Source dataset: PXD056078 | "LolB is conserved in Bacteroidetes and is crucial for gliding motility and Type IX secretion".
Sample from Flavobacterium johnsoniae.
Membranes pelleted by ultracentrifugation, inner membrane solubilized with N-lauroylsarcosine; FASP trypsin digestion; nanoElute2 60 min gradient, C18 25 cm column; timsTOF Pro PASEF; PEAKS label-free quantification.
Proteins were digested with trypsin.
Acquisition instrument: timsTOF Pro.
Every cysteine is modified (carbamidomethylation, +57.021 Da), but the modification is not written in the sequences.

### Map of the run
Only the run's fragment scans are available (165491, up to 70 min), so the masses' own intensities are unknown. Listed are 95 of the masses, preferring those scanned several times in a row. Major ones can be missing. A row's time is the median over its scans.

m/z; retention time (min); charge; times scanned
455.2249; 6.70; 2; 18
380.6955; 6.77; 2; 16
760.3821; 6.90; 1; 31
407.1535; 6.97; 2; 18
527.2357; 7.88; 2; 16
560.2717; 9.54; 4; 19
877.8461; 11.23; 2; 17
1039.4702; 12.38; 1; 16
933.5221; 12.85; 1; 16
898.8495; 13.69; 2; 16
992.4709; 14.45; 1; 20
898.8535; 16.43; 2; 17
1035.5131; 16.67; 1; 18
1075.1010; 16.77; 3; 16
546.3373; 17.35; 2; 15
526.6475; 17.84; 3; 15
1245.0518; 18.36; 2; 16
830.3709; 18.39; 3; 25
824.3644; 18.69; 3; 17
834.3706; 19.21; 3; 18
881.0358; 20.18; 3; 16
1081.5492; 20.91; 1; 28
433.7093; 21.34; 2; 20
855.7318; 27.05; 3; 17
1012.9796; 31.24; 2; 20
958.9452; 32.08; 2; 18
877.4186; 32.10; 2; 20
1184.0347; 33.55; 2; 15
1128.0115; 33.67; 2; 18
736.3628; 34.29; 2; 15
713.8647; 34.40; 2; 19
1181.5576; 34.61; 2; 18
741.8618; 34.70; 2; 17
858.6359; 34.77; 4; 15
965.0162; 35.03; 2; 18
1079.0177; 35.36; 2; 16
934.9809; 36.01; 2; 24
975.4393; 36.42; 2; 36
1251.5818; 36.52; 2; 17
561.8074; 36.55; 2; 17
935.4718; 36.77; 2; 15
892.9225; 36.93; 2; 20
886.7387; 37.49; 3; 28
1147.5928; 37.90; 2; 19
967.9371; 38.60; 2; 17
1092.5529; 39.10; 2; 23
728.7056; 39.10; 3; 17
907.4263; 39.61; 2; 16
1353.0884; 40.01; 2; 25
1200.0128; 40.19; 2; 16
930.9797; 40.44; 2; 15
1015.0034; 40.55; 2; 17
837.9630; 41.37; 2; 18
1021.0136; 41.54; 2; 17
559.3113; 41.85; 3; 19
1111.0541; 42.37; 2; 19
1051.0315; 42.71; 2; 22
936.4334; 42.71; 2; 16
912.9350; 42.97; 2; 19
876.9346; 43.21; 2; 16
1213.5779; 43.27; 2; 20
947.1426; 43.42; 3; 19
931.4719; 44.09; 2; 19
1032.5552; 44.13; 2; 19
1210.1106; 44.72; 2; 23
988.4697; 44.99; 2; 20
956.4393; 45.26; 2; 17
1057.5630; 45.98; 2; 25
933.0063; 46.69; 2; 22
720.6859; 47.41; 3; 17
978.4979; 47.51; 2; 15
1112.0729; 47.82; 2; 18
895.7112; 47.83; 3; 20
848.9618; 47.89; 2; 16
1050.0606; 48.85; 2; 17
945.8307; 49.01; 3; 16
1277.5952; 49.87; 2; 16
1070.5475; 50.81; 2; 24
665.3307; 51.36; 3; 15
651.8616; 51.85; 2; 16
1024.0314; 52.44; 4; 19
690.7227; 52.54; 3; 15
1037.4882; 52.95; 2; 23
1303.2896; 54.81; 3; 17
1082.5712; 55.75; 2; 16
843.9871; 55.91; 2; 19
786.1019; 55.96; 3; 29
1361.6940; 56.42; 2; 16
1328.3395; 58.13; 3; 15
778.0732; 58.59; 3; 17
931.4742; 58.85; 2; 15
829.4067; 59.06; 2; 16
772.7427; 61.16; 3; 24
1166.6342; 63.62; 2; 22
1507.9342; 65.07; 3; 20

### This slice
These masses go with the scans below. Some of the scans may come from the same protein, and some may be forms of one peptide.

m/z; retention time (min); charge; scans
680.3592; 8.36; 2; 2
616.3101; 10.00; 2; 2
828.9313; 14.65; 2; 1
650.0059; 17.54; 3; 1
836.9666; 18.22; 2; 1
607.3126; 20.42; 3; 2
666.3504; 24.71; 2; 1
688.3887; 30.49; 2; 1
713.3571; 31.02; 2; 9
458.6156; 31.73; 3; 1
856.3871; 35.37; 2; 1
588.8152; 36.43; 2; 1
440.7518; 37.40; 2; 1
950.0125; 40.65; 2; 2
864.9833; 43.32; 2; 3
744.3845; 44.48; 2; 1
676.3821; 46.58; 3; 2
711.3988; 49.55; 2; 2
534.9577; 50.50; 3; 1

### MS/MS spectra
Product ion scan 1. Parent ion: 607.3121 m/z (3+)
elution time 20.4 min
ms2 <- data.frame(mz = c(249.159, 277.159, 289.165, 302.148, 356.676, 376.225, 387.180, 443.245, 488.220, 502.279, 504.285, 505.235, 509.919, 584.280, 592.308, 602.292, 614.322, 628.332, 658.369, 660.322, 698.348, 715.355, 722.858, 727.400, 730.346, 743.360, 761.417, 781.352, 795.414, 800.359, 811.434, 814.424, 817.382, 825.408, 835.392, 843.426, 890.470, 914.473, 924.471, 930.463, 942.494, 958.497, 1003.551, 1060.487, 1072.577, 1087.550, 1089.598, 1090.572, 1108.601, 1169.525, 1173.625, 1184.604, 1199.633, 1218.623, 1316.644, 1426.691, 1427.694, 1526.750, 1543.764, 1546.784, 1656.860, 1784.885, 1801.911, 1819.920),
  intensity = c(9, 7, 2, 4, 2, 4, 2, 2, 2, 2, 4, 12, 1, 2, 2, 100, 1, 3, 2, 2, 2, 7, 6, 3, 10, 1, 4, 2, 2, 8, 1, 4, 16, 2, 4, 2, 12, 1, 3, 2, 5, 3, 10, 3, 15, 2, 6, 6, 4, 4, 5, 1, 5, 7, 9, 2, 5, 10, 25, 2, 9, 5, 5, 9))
Suggested sequence: YLVQKEEISQPSENR (0.99)
Source protein: Hypothetical lipoprotein (Fjoh_1066, A5FL25)
Peak assignments: 249.16 (a2) | 277.16 (b2) | 289.17 (y2) | 356.68 (y6-H2O++) | 376.23 (b3) | 502.28 (b8++) | 504.29 (b4) | 505.24 (y4) | 584.28 (y5-H2O) | 602.29 (y5) | 722.86 (y12++) | 730.35 (y6) | 761.42 (b6) | 800.36 (y7-NH3) | 817.38 (y7) | 890.47 (b7) | 930.46 (y8) | 1003.55 (b8) | 1072.58 (b9-H2O) | 1090.57 (b9) | 1218.62 (b10) | 1316.64 (y11) | 1426.69 (y12-H2O) | 1427.69 (y12-NH3) | 1526.75 (y13-NH3) | 1543.76 (y13) | 1656.86 (y14) | 1819.92 (precursor)

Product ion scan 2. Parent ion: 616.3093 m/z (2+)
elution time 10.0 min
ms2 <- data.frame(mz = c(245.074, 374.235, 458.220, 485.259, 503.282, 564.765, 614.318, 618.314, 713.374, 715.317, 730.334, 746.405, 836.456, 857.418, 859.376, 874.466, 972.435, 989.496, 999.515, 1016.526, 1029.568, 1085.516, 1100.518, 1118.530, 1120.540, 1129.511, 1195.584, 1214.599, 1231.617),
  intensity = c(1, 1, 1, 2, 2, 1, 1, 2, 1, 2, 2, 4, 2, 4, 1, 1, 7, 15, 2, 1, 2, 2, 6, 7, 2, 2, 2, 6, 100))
Suggested sequence: LEDQKDENIK (0.99)
Source protein: Hypothetical lipoprotein (Fjoh_1066, A5FL25)
Peak assignments: 374.24 (y3) | 503.28 (y4) | 614.32 (b5) | 618.31 (y5) | 746.41 (y6) | 874.47 (y7) | 972.44 (b8) | 989.50 (y8) | 1085.52 (b9) | 1100.52 (y9-H2O) | 1118.53 (y9) | 1231.62 (precursor)

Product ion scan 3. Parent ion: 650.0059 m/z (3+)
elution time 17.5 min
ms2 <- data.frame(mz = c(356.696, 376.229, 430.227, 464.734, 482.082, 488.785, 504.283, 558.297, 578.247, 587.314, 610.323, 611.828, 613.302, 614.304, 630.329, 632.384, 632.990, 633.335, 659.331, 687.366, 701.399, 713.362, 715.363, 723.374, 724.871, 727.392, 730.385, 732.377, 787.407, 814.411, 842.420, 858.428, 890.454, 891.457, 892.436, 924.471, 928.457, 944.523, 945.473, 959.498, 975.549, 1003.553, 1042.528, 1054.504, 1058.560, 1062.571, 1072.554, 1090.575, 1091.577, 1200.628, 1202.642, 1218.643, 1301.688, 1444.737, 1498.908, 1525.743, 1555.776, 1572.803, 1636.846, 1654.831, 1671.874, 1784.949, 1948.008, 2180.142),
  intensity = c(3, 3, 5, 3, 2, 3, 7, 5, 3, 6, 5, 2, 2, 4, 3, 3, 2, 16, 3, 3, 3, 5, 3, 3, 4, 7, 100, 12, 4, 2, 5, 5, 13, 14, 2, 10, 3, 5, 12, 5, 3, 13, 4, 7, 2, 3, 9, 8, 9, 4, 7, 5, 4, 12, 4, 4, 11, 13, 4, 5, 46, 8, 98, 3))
Against scan 1, the neutral mass is about 128.08 Da heavier. Recurring here: scan 1's b3, b4, b7, b8, b9 and b10. Shifted by that mass: scan 1's y5 to 730.39 (y6 here), y6 to 858.43 (y7 here), y7 to 945.47 (y8 here), y8 to 1058.56 (y9 here), y11 to 1444.74 (y12 here).
Suggested sequence: YLVQKEEISQPSENRK (0.99)
Source protein: Hypothetical lipoprotein (Fjoh_1066, A5FL25)
Peak assignments: 356.70 (y6-H2O++) | 376.23 (b3) | 464.73 (y8-NH3++) | 504.28 (b4) | 632.38 (b5) | 633.34 (y5) | 713.36 (y6-NH3) | 730.39 (y6) | 814.41 (b14-H2O++) | 858.43 (y7) | 890.45 (b7) | 891.46 (b7 M+1) | 892.44 (b15-H2O++) | 928.46 (y8-NH3) | 945.47 (y8) | 975.55 (a8) | 1003.55 (b8) | 1058.56 (y9) | 1072.55 (b9-H2O) | 1090.58 (b9) | 1091.58 (b9 M+1) | 1200.63 (b10-H2O) | 1218.64 (b10) | 1444.74 (y12) | 1555.78 (y13-NH3) | 1572.80 (y13) | 1654.83 (y14-NH3) | 1671.87 (y14) | 1784.95 (y15) | 1948.01 (precursor)

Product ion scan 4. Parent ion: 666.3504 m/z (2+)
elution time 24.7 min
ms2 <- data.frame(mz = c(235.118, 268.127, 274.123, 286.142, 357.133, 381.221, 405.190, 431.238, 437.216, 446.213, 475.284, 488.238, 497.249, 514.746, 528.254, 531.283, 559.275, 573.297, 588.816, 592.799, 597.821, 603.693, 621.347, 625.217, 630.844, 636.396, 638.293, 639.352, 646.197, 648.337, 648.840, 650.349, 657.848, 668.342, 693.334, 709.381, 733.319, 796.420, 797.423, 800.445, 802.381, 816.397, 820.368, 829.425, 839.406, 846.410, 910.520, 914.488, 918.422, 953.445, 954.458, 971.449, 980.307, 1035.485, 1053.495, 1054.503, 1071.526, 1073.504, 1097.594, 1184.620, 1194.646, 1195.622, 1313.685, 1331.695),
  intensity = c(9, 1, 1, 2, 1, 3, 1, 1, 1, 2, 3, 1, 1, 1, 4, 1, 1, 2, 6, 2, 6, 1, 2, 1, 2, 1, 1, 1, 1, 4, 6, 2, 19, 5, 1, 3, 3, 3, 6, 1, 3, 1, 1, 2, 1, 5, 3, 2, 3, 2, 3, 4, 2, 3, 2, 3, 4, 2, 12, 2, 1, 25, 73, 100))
Suggested sequence: HPSTISSFNTLK (0.99)
Source protein: Coenzyme A biosynthesis bifunctional protein CoaBC (coaBC, A0A1M5MB03)
Peak assignments: 235.12 (b2) | 405.19 (b4-H2O) | 475.28 (y4) | 588.82 (y11-H2O++) | 597.82 (y11++) | 657.85 (precursor-NH3++) | 709.38 (y6) | 796.42 (y7) | 839.41 (b8-H2O) | 953.45 (b9-H2O) | 971.45 (b9) | 1054.50 (b10-H2O) | 1097.59 (y10) | 1194.65 (y11) | 1331.70 (precursor)

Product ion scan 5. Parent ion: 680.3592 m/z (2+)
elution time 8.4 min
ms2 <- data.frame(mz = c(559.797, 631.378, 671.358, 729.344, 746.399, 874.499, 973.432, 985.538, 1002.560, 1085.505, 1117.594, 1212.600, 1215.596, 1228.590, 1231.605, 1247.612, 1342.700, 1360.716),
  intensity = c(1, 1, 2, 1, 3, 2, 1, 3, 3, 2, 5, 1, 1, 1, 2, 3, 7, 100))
Compared with scan 2, the neutral mass is about 128.10 Da heavier. The peaks in common include scan 2's b9. Moved by the same mass: scan 2's y4 to 631.38 (y5 here), y5 to 746.40 (y6 here), y6 to 874.50 (y7 here), y7 to 1002.56 (y8 here), y8 to 1117.59 (y9 here).
Suggested sequence: LEDQKDENIKK (0.99)
Source protein: Hypothetical lipoprotein (Fjoh_1066, A5FL25)
Peak assignments: 631.38 (y5) | 671.36 (precursor-H2O++) | 729.34 (b6) | 746.40 (y6) | 874.50 (y7) | 985.54 (y8-NH3) | 1002.56 (y8) | 1085.51 (b9) | 1117.59 (y9)

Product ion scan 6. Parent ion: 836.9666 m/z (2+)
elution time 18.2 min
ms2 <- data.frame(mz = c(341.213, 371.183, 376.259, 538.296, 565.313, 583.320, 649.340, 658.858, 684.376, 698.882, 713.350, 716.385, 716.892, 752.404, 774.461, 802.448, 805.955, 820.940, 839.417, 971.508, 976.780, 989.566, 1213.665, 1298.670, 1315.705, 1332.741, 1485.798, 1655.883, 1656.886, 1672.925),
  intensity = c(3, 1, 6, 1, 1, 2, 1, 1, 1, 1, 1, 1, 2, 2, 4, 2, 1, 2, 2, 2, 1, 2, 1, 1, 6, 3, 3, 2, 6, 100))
Suggested sequence: AVAVQNTNTAEVVTKK (0.90)
Source protein: Hypothetical lipoprotein (Fjoh_1066, A5FL25)
Peak assignments: 341.21 (b4) | 376.26 (y3) | 565.31 (b6-H2O) | 583.32 (b6) | 684.38 (b7) | 716.39 (y13++) | 774.46 (y7) | 989.57 (y9) | 1315.71 (y12-NH3) | 1485.80 (y14-NH3) | 1672.93 (precursor)

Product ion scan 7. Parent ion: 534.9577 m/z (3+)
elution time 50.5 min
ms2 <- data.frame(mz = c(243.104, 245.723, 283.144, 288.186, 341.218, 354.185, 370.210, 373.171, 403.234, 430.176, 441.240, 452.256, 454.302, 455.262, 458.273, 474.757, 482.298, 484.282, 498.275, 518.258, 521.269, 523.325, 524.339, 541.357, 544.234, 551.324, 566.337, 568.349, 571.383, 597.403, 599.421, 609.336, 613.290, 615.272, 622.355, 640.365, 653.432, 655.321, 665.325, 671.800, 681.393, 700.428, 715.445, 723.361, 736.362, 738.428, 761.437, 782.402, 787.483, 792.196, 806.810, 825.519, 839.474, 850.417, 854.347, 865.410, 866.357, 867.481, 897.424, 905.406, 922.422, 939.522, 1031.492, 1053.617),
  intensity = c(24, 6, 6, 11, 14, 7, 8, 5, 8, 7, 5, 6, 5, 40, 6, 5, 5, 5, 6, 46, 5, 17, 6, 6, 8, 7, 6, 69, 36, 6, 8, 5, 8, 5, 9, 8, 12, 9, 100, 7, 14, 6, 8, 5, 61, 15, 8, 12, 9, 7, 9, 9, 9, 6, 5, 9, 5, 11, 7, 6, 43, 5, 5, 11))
Suggested sequence: VQNLLIGEAFDDLR (0.99)
Source protein: Hypothetical lipoprotein (Fjoh_1066, A5FL25)
Peak assignments: 341.22 (internal NLL) | 403.23 (y3) | 454.30 (internal NLLI) | 455.26 (b4) | 518.26 (y4) | 551.32 (b5-NH3) | 568.35 (b5) | 665.33 (y5) | 736.36 (y6) | 865.41 (y7) | 867.48 (b8) | 905.41 (y8-NH3) | 922.42 (y8)

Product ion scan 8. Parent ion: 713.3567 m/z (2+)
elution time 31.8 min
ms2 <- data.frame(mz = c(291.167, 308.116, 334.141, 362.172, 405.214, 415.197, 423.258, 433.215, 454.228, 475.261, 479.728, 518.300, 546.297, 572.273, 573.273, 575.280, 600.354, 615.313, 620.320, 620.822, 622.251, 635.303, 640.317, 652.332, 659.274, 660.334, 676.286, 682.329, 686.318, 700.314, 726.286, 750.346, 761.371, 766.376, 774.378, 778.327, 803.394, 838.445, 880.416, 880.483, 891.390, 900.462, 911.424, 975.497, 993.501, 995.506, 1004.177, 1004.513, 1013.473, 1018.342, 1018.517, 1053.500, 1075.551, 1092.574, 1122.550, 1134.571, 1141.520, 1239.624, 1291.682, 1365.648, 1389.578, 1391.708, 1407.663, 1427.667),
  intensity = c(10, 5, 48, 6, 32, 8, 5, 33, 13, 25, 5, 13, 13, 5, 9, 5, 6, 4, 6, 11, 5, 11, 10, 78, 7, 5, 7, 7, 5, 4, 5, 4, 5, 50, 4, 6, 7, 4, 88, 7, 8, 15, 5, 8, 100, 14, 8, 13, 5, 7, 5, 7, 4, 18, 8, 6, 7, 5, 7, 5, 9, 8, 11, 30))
Suggested sequence: ADFVLNNPTYSGK (0.99)
Source protein: 3-isopropylmalate dehydratase small subunit (SAMN05444388_101639, A0A1M5H022)
Peak assignments: 291.17 (y3) | 334.14 (b3) | 362.17 (internal DFV) | 405.21 (a4) | 415.20 (b4-H2O) | 433.22 (b4) | 454.23 (y4) | 518.30 (a5) | 546.30 (b5) | 620.32 (y11++) | 635.30 (y6-NH3) | 652.33 (y6) | 660.33 (b6) | 766.38 (y7) | 774.38 (b7) | 880.42 (y8) | 975.50 (y9-H2O) | 993.50 (y9) | 1075.55 (y10-NH3) | 1092.57 (y10) | 1239.62 (y11)

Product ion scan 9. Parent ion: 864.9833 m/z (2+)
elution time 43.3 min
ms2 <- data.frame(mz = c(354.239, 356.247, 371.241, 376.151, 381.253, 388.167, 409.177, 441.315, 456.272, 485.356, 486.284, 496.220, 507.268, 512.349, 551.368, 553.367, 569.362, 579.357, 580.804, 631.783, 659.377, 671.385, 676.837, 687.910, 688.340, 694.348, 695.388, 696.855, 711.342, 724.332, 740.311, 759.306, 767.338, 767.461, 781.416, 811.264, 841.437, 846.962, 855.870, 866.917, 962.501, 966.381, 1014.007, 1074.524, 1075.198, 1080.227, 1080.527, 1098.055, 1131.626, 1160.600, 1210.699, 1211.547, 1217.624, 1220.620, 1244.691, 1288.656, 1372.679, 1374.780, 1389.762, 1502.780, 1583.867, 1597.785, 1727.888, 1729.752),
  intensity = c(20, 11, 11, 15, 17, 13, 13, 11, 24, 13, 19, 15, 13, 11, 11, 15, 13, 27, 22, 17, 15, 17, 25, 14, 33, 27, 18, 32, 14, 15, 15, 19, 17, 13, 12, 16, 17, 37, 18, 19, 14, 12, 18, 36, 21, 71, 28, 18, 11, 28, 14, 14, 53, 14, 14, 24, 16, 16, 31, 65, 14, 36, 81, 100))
Suggested sequence: ILITAGPTYEAIDPVR (0.90)
Source protein: Coenzyme A biosynthesis bifunctional protein CoaBC (coaBC, A0A1M5MB03)
Peak assignments: 371.24 (y3) | 441.32 (b4) | 512.35 (b5) | 569.36 (b6) | 580.80 (y10++) | 767.46 (b8) | 781.42 (y7-H2O) | 962.50 (y8) | 1160.60 (y10) | 1217.62 (y11) | 1288.66 (y12) | 1372.68 (y13-NH3) | 1502.78 (y14)

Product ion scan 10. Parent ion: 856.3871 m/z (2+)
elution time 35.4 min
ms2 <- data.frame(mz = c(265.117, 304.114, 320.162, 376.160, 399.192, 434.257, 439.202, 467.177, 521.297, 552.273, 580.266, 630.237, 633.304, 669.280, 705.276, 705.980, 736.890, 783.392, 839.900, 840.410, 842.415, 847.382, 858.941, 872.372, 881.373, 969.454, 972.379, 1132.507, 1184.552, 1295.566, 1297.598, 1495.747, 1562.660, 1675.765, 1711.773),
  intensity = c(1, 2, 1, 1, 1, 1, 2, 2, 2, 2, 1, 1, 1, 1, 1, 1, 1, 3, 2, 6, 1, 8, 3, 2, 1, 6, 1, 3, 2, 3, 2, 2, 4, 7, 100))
Suggested sequence: IN(+0.98)STYYEGDFSSLSK (0.95)
Source protein: Hypothetical lipoprotein (Fjoh_1066, A5FL25)
Peak assignments: 304.11 (internal N(+0.98)ST) | 399.19 (b4-H2O) | 434.26 (y4) | 467.18 (internal N(+0.98)STY) | 521.30 (y5) | 580.27 (b5) | 783.39 (y7) | 840.41 (y8) | 847.38 (precursor-H2O++) | 872.37 (b7) | 969.45 (y9) | 1132.51 (y10) | 1295.57 (y11) | 1711.77 (precursor)

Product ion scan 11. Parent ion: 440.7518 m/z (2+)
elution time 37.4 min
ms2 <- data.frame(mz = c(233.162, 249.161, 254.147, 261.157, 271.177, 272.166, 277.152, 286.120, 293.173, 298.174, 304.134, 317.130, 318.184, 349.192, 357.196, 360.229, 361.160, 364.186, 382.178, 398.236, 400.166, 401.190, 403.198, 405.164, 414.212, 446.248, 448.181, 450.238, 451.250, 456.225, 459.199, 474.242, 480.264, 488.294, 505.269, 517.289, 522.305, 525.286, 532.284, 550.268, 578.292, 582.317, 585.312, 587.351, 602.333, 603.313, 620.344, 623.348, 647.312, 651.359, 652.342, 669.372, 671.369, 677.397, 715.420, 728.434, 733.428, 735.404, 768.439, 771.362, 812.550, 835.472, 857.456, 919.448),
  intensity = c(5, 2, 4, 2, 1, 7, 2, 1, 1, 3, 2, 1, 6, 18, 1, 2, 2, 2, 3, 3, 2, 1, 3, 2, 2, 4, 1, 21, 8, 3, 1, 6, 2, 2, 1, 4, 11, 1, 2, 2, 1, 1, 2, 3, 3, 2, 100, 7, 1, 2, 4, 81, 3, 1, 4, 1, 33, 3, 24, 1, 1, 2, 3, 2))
Suggested sequence: FLGITMAK (0.99)
Source protein: Hypothetical lipoprotein (Fjoh_1066, A5FL25)
Peak assignments: 233.16 (a2) | 261.16 (b2) | 286.12 (internal TMA-H2O) | 304.13 (internal TMA) | 318.18 (b3) | 349.19 (y3) | 403.20 (internal GITM) | 450.24 (y4) | 602.33 (y6-H2O) | 603.31 (y6-NH3) | 620.34 (y6) | 715.42 (y7-H2O) | 733.43 (y7)
Looks chimeric with: IVFAYLR, 2+, precursor 441.26. Ions: 360.23 (b3) | 522.31 (y4) | 669.37 (y5) | 768.44 (y6)

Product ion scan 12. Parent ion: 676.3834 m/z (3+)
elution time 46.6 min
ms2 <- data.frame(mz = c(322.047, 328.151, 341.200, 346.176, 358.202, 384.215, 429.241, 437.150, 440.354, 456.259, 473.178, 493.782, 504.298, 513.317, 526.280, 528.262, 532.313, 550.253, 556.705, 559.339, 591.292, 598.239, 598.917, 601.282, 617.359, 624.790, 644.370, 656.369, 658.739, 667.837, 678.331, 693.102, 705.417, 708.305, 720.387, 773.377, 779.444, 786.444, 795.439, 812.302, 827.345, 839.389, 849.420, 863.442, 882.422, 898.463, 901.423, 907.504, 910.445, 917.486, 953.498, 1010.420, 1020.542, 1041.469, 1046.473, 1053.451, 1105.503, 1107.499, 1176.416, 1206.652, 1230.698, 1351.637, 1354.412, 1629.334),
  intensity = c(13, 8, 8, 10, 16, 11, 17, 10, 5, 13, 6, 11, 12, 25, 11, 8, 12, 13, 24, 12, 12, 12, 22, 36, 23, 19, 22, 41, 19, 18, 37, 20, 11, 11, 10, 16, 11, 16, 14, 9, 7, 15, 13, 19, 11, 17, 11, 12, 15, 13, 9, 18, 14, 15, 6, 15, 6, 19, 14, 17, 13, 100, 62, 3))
Suggested sequence: unidentified

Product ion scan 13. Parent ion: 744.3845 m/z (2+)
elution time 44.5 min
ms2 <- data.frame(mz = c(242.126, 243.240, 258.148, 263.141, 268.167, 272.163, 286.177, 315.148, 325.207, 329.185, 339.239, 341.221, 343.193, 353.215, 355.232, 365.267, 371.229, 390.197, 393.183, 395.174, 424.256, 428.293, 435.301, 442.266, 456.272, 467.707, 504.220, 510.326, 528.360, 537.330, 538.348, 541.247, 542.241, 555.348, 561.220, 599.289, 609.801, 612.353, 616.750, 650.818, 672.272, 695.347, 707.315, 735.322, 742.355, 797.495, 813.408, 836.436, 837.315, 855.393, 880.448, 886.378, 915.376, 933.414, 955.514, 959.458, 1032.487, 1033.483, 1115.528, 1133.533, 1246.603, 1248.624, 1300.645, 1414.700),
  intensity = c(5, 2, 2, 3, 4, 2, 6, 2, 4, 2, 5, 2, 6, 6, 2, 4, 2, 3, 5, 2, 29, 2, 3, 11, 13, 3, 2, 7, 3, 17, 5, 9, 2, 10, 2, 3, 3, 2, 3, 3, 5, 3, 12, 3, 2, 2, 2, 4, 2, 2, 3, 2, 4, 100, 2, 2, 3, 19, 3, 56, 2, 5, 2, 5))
Suggested sequence: no peptide assigned

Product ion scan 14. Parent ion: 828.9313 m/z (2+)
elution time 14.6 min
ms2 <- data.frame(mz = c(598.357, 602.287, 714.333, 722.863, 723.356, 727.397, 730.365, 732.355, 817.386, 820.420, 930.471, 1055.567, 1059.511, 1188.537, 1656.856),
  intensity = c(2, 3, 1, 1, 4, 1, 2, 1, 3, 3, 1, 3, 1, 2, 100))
Relative to scan 1, the neutral mass is about 163.07 Da lighter. The peaks in common include that scan's y5, y7, y8 and y12++. Shifted by that mass: scan 1's b6 to 598.36 (b5 here), b7 to 727.40 (b6 here), b10 to 1055.57 (b9 here).
Suggested sequence: LVQKEEISQPSENR (0.90)
Source protein: Hypothetical lipoprotein (Fjoh_1066, A5FL25)
Peak assignments: 598.36 (b5) | 602.29 (y5) | 714.33 (y12-NH3++) | 722.86 (y12++) | 727.40 (b6) | 817.39 (y7) | 820.42 (precursor-NH3++) | 930.47 (y8) | 1055.57 (b9) | 1059.51 (y9) | 1188.54 (y10) | 1656.86 (precursor)

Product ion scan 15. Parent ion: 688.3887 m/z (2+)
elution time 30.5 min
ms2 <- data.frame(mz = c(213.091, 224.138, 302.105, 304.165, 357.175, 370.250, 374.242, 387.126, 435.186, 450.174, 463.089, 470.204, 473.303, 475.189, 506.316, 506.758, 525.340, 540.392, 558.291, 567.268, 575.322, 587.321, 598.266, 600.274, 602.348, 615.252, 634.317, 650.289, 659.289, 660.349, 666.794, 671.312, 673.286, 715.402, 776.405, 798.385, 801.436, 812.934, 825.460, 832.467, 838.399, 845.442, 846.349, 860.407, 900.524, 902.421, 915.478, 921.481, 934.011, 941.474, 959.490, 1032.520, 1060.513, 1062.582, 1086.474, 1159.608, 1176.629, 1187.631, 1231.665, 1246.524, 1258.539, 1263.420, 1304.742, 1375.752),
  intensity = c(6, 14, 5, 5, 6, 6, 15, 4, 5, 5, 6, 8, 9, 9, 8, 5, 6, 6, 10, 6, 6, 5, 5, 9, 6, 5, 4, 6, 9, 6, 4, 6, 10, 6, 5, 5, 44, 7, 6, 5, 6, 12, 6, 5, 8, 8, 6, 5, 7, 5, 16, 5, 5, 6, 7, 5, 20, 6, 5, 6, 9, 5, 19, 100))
Suggested sequence: AKEFVAQDILNK (0.99)
Source protein: Coenzyme A biosynthesis bifunctional protein CoaBC (coaBC, A0A1M5MB03)
Peak assignments: 374.24 (y3) | 558.29 (b5-NH3) | 575.32 (b5) | 602.35 (y5) | 801.44 (y7) | 900.52 (y8) | 1159.61 (y10-NH3) | 1176.63 (y10) | 1304.74 (y11)

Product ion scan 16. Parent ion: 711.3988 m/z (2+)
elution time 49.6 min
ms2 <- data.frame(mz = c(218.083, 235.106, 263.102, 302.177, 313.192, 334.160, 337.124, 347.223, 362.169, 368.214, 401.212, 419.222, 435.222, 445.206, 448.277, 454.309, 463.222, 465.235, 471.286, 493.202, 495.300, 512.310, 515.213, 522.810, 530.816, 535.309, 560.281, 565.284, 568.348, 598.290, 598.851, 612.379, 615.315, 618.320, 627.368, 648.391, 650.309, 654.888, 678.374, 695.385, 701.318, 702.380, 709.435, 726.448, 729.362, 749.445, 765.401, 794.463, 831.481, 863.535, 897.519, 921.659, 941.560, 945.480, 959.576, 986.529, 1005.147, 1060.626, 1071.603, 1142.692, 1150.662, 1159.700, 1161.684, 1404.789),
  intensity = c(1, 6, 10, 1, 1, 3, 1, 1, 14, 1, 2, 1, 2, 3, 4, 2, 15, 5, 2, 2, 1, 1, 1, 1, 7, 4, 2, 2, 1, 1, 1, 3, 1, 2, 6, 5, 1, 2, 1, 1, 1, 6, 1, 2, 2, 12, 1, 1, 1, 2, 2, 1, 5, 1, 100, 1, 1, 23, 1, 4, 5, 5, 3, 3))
Suggested sequence: DFVTPLTLSTLSK (0.99)
Source protein: Coenzyme A biosynthesis bifunctional protein CoaBC (coaBC, A0A1M5MB03)
Peak assignments: 235.11 (a2) | 263.10 (b2) | 347.22 (y3) | 362.17 (b3) | 435.22 (a4) | 445.21 (b4-H2O) | 448.28 (y4) | 463.22 (b4) | 471.29 (y9-H2O++) | 512.31 (internal PLTLS) | 530.82 (y10++) | 535.31 (y5) | 560.28 (b5) | 648.39 (y6) | 702.38 (precursor-H2O++) | 749.45 (y7) | 941.56 (y9-H2O) | 959.58 (y9) | 1060.63 (y10) | 1159.70 (y11)

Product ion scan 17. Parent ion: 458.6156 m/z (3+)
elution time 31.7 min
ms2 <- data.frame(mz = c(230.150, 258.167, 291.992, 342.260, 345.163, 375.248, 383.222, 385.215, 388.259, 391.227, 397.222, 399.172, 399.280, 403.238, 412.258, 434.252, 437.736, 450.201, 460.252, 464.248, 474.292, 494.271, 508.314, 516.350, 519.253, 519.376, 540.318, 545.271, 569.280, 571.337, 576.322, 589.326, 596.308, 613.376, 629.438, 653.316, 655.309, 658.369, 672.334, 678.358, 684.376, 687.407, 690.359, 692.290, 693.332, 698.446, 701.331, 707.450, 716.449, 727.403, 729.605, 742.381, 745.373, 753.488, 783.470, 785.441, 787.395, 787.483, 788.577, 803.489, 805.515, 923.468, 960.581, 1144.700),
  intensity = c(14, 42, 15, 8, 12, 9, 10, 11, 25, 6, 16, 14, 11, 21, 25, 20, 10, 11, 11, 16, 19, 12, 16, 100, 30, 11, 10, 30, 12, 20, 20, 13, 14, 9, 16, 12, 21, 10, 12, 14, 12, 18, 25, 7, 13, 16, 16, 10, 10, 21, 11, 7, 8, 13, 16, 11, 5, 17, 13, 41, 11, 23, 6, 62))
Suggested sequence: TKDILSSLGAIKK (0.90)
Source protein: Coenzyme A biosynthesis bifunctional protein CoaBC (coaBC, A0A1M5MB03)
Peak assignments: 230.15 (b2) | 516.35 (y5) | 571.34 (b5) | 629.44 (y6) | 658.37 (b6) | 698.45 (y7-H2O) | 727.40 (b7-H2O) | 803.49 (y8) | 1144.70 (y11)

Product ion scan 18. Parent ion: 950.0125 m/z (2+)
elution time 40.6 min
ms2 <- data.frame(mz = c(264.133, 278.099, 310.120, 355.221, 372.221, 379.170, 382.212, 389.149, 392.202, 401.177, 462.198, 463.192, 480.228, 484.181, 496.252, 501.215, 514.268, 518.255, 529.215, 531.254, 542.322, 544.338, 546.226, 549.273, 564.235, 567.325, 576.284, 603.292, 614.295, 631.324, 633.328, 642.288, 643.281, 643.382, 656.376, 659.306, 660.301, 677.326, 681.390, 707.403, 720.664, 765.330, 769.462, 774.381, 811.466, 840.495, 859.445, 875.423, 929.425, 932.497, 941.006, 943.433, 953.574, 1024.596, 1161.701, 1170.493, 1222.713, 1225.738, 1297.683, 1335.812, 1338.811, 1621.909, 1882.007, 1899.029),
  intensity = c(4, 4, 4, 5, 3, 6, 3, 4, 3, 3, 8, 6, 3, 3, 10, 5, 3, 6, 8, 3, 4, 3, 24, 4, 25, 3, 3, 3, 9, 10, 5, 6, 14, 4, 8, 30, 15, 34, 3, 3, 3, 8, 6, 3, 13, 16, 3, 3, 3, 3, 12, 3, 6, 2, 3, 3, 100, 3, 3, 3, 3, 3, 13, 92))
Suggested sequence: YNQGTIPTAIAINAVQPK (0.99)
Source protein: Hypothetical lipoprotein (Fjoh_1066, A5FL25)
Peak assignments: 372.22 (y3) | 389.15 (b3-NH3) | 401.18 (internal NQGT) | 463.19 (b4) | 542.32 (y5) | 546.23 (b5-H2O) | 564.24 (b5) | 656.38 (y6) | 659.31 (b6-H2O) | 660.30 (b6-NH3) | 677.33 (b6) | 769.46 (y7) | 774.38 (b7) | 811.47 (y16++) | 840.50 (y8) | 875.42 (b8) | 929.43 (b9-NH3) | 941.01 (precursor-H2O++) | 953.57 (y9) | 1024.60 (y10) | 1222.71 (y12) | 1335.81 (y13) | 1621.91 (y16) | 1899.03 (precursor)

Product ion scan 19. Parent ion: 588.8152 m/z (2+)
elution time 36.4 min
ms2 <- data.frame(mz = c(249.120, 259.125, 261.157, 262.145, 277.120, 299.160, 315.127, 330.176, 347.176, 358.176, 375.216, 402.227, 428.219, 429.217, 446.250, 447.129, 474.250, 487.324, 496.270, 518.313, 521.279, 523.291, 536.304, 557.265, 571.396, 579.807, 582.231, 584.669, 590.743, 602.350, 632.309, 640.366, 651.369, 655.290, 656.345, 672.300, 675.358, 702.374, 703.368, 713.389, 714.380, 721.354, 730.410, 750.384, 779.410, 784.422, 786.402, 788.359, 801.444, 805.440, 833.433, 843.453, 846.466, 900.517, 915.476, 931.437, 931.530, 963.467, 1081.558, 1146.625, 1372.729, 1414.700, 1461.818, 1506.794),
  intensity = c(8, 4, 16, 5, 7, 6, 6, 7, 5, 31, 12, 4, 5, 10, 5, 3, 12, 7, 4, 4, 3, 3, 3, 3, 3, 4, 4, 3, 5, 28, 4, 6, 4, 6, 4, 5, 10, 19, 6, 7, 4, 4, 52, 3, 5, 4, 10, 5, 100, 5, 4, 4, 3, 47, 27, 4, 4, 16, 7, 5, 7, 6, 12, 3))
Against scan 15, this peptide measures about 199.15 Da lighter. The peaks in common include that scan's y5, y7 and y8.
Suggested sequence: EFVAQDILNK (0.99)
Source protein: Coenzyme A biosynthesis bifunctional protein CoaBC (coaBC, A0A1M5MB03)
Peak assignments: 249.12 (a2) | 261.16 (y2) | 277.12 (b2) | 358.18 (b3-H2O) | 429.22 (b4-H2O) | 487.32 (y4) | 557.27 (b5-H2O) | 579.81 (precursor-H2O++) | 602.35 (y5) | 672.30 (b6-H2O) | 713.39 (y6-NH3) | 730.41 (y6) | 784.42 (y7-NH3) | 801.44 (y7) | 900.52 (y8)

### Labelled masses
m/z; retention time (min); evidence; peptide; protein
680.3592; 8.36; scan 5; LEDQKDENIKK; Hypothetical lipoprotein (A5FL25)
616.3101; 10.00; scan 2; LEDQKDENIK; Hypothetical lipoprotein (A5FL25)
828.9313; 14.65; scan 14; LVQKEEISQPSENR; Hypothetical lipoprotein (A5FL25)
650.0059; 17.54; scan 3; YLVQKEEISQPSENRK; Hypothetical lipoprotein (A5FL25)
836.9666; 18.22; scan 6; AVAVQNTNTAEVVTKK; Hypothetical lipoprotein (A5FL25)
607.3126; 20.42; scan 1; YLVQKEEISQPSENR; Hypothetical lipoprotein (A5FL25)
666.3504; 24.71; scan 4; HPSTISSFNTLK; coaBC
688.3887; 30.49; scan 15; AKEFVAQDILNK; coaBC
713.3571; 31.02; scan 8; ADFVLNNPTYSGK; 3-isopropylmalate dehydratase small subunit (A0A1M5H022)
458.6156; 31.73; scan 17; TKDILSSLGAIKK; coaBC
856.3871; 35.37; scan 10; IN(+0.98)STYYEGDFSSLSK; Hypothetical lipoprotein (A5FL25)
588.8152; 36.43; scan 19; EFVAQDILNK; coaBC
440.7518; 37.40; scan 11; FLGITMAK; Hypothetical lipoprotein (A5FL25)
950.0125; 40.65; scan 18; YNQGTIPTAIAINAVQPK; Hypothetical lipoprotein (A5FL25)
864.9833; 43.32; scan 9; ILITAGPTYEAIDPVR; coaBC
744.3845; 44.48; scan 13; unlabelled; -
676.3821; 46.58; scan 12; unlabelled; -
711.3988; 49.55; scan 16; DFVTPLTLSTLSK; coaBC
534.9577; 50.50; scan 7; VQNLLIGEAFDDLR; Hypothetical lipoprotein (A5FL25)

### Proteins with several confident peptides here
- Scans 1, 2, 3, 5, 6, 7, 10, 11, 14 and 18: 10 peptides of Hypothetical lipoprotein (Fjoh_1066, A5FL25). These scans cover residues 21-36, 89-96, 110-124, 135-148, 163-173, 182-197 and 208-225 of its 259 residues.
- Scans 4, 9, 15, 16, 17 and 19: 6 peptides of Coenzyme A biosynthesis bifunctional protein CoaBC (coaBC, A0A1M5MB03). These scans cover residues 46-58, 134-145, 194-209, 308-320 and 385-396 of its 404 residues.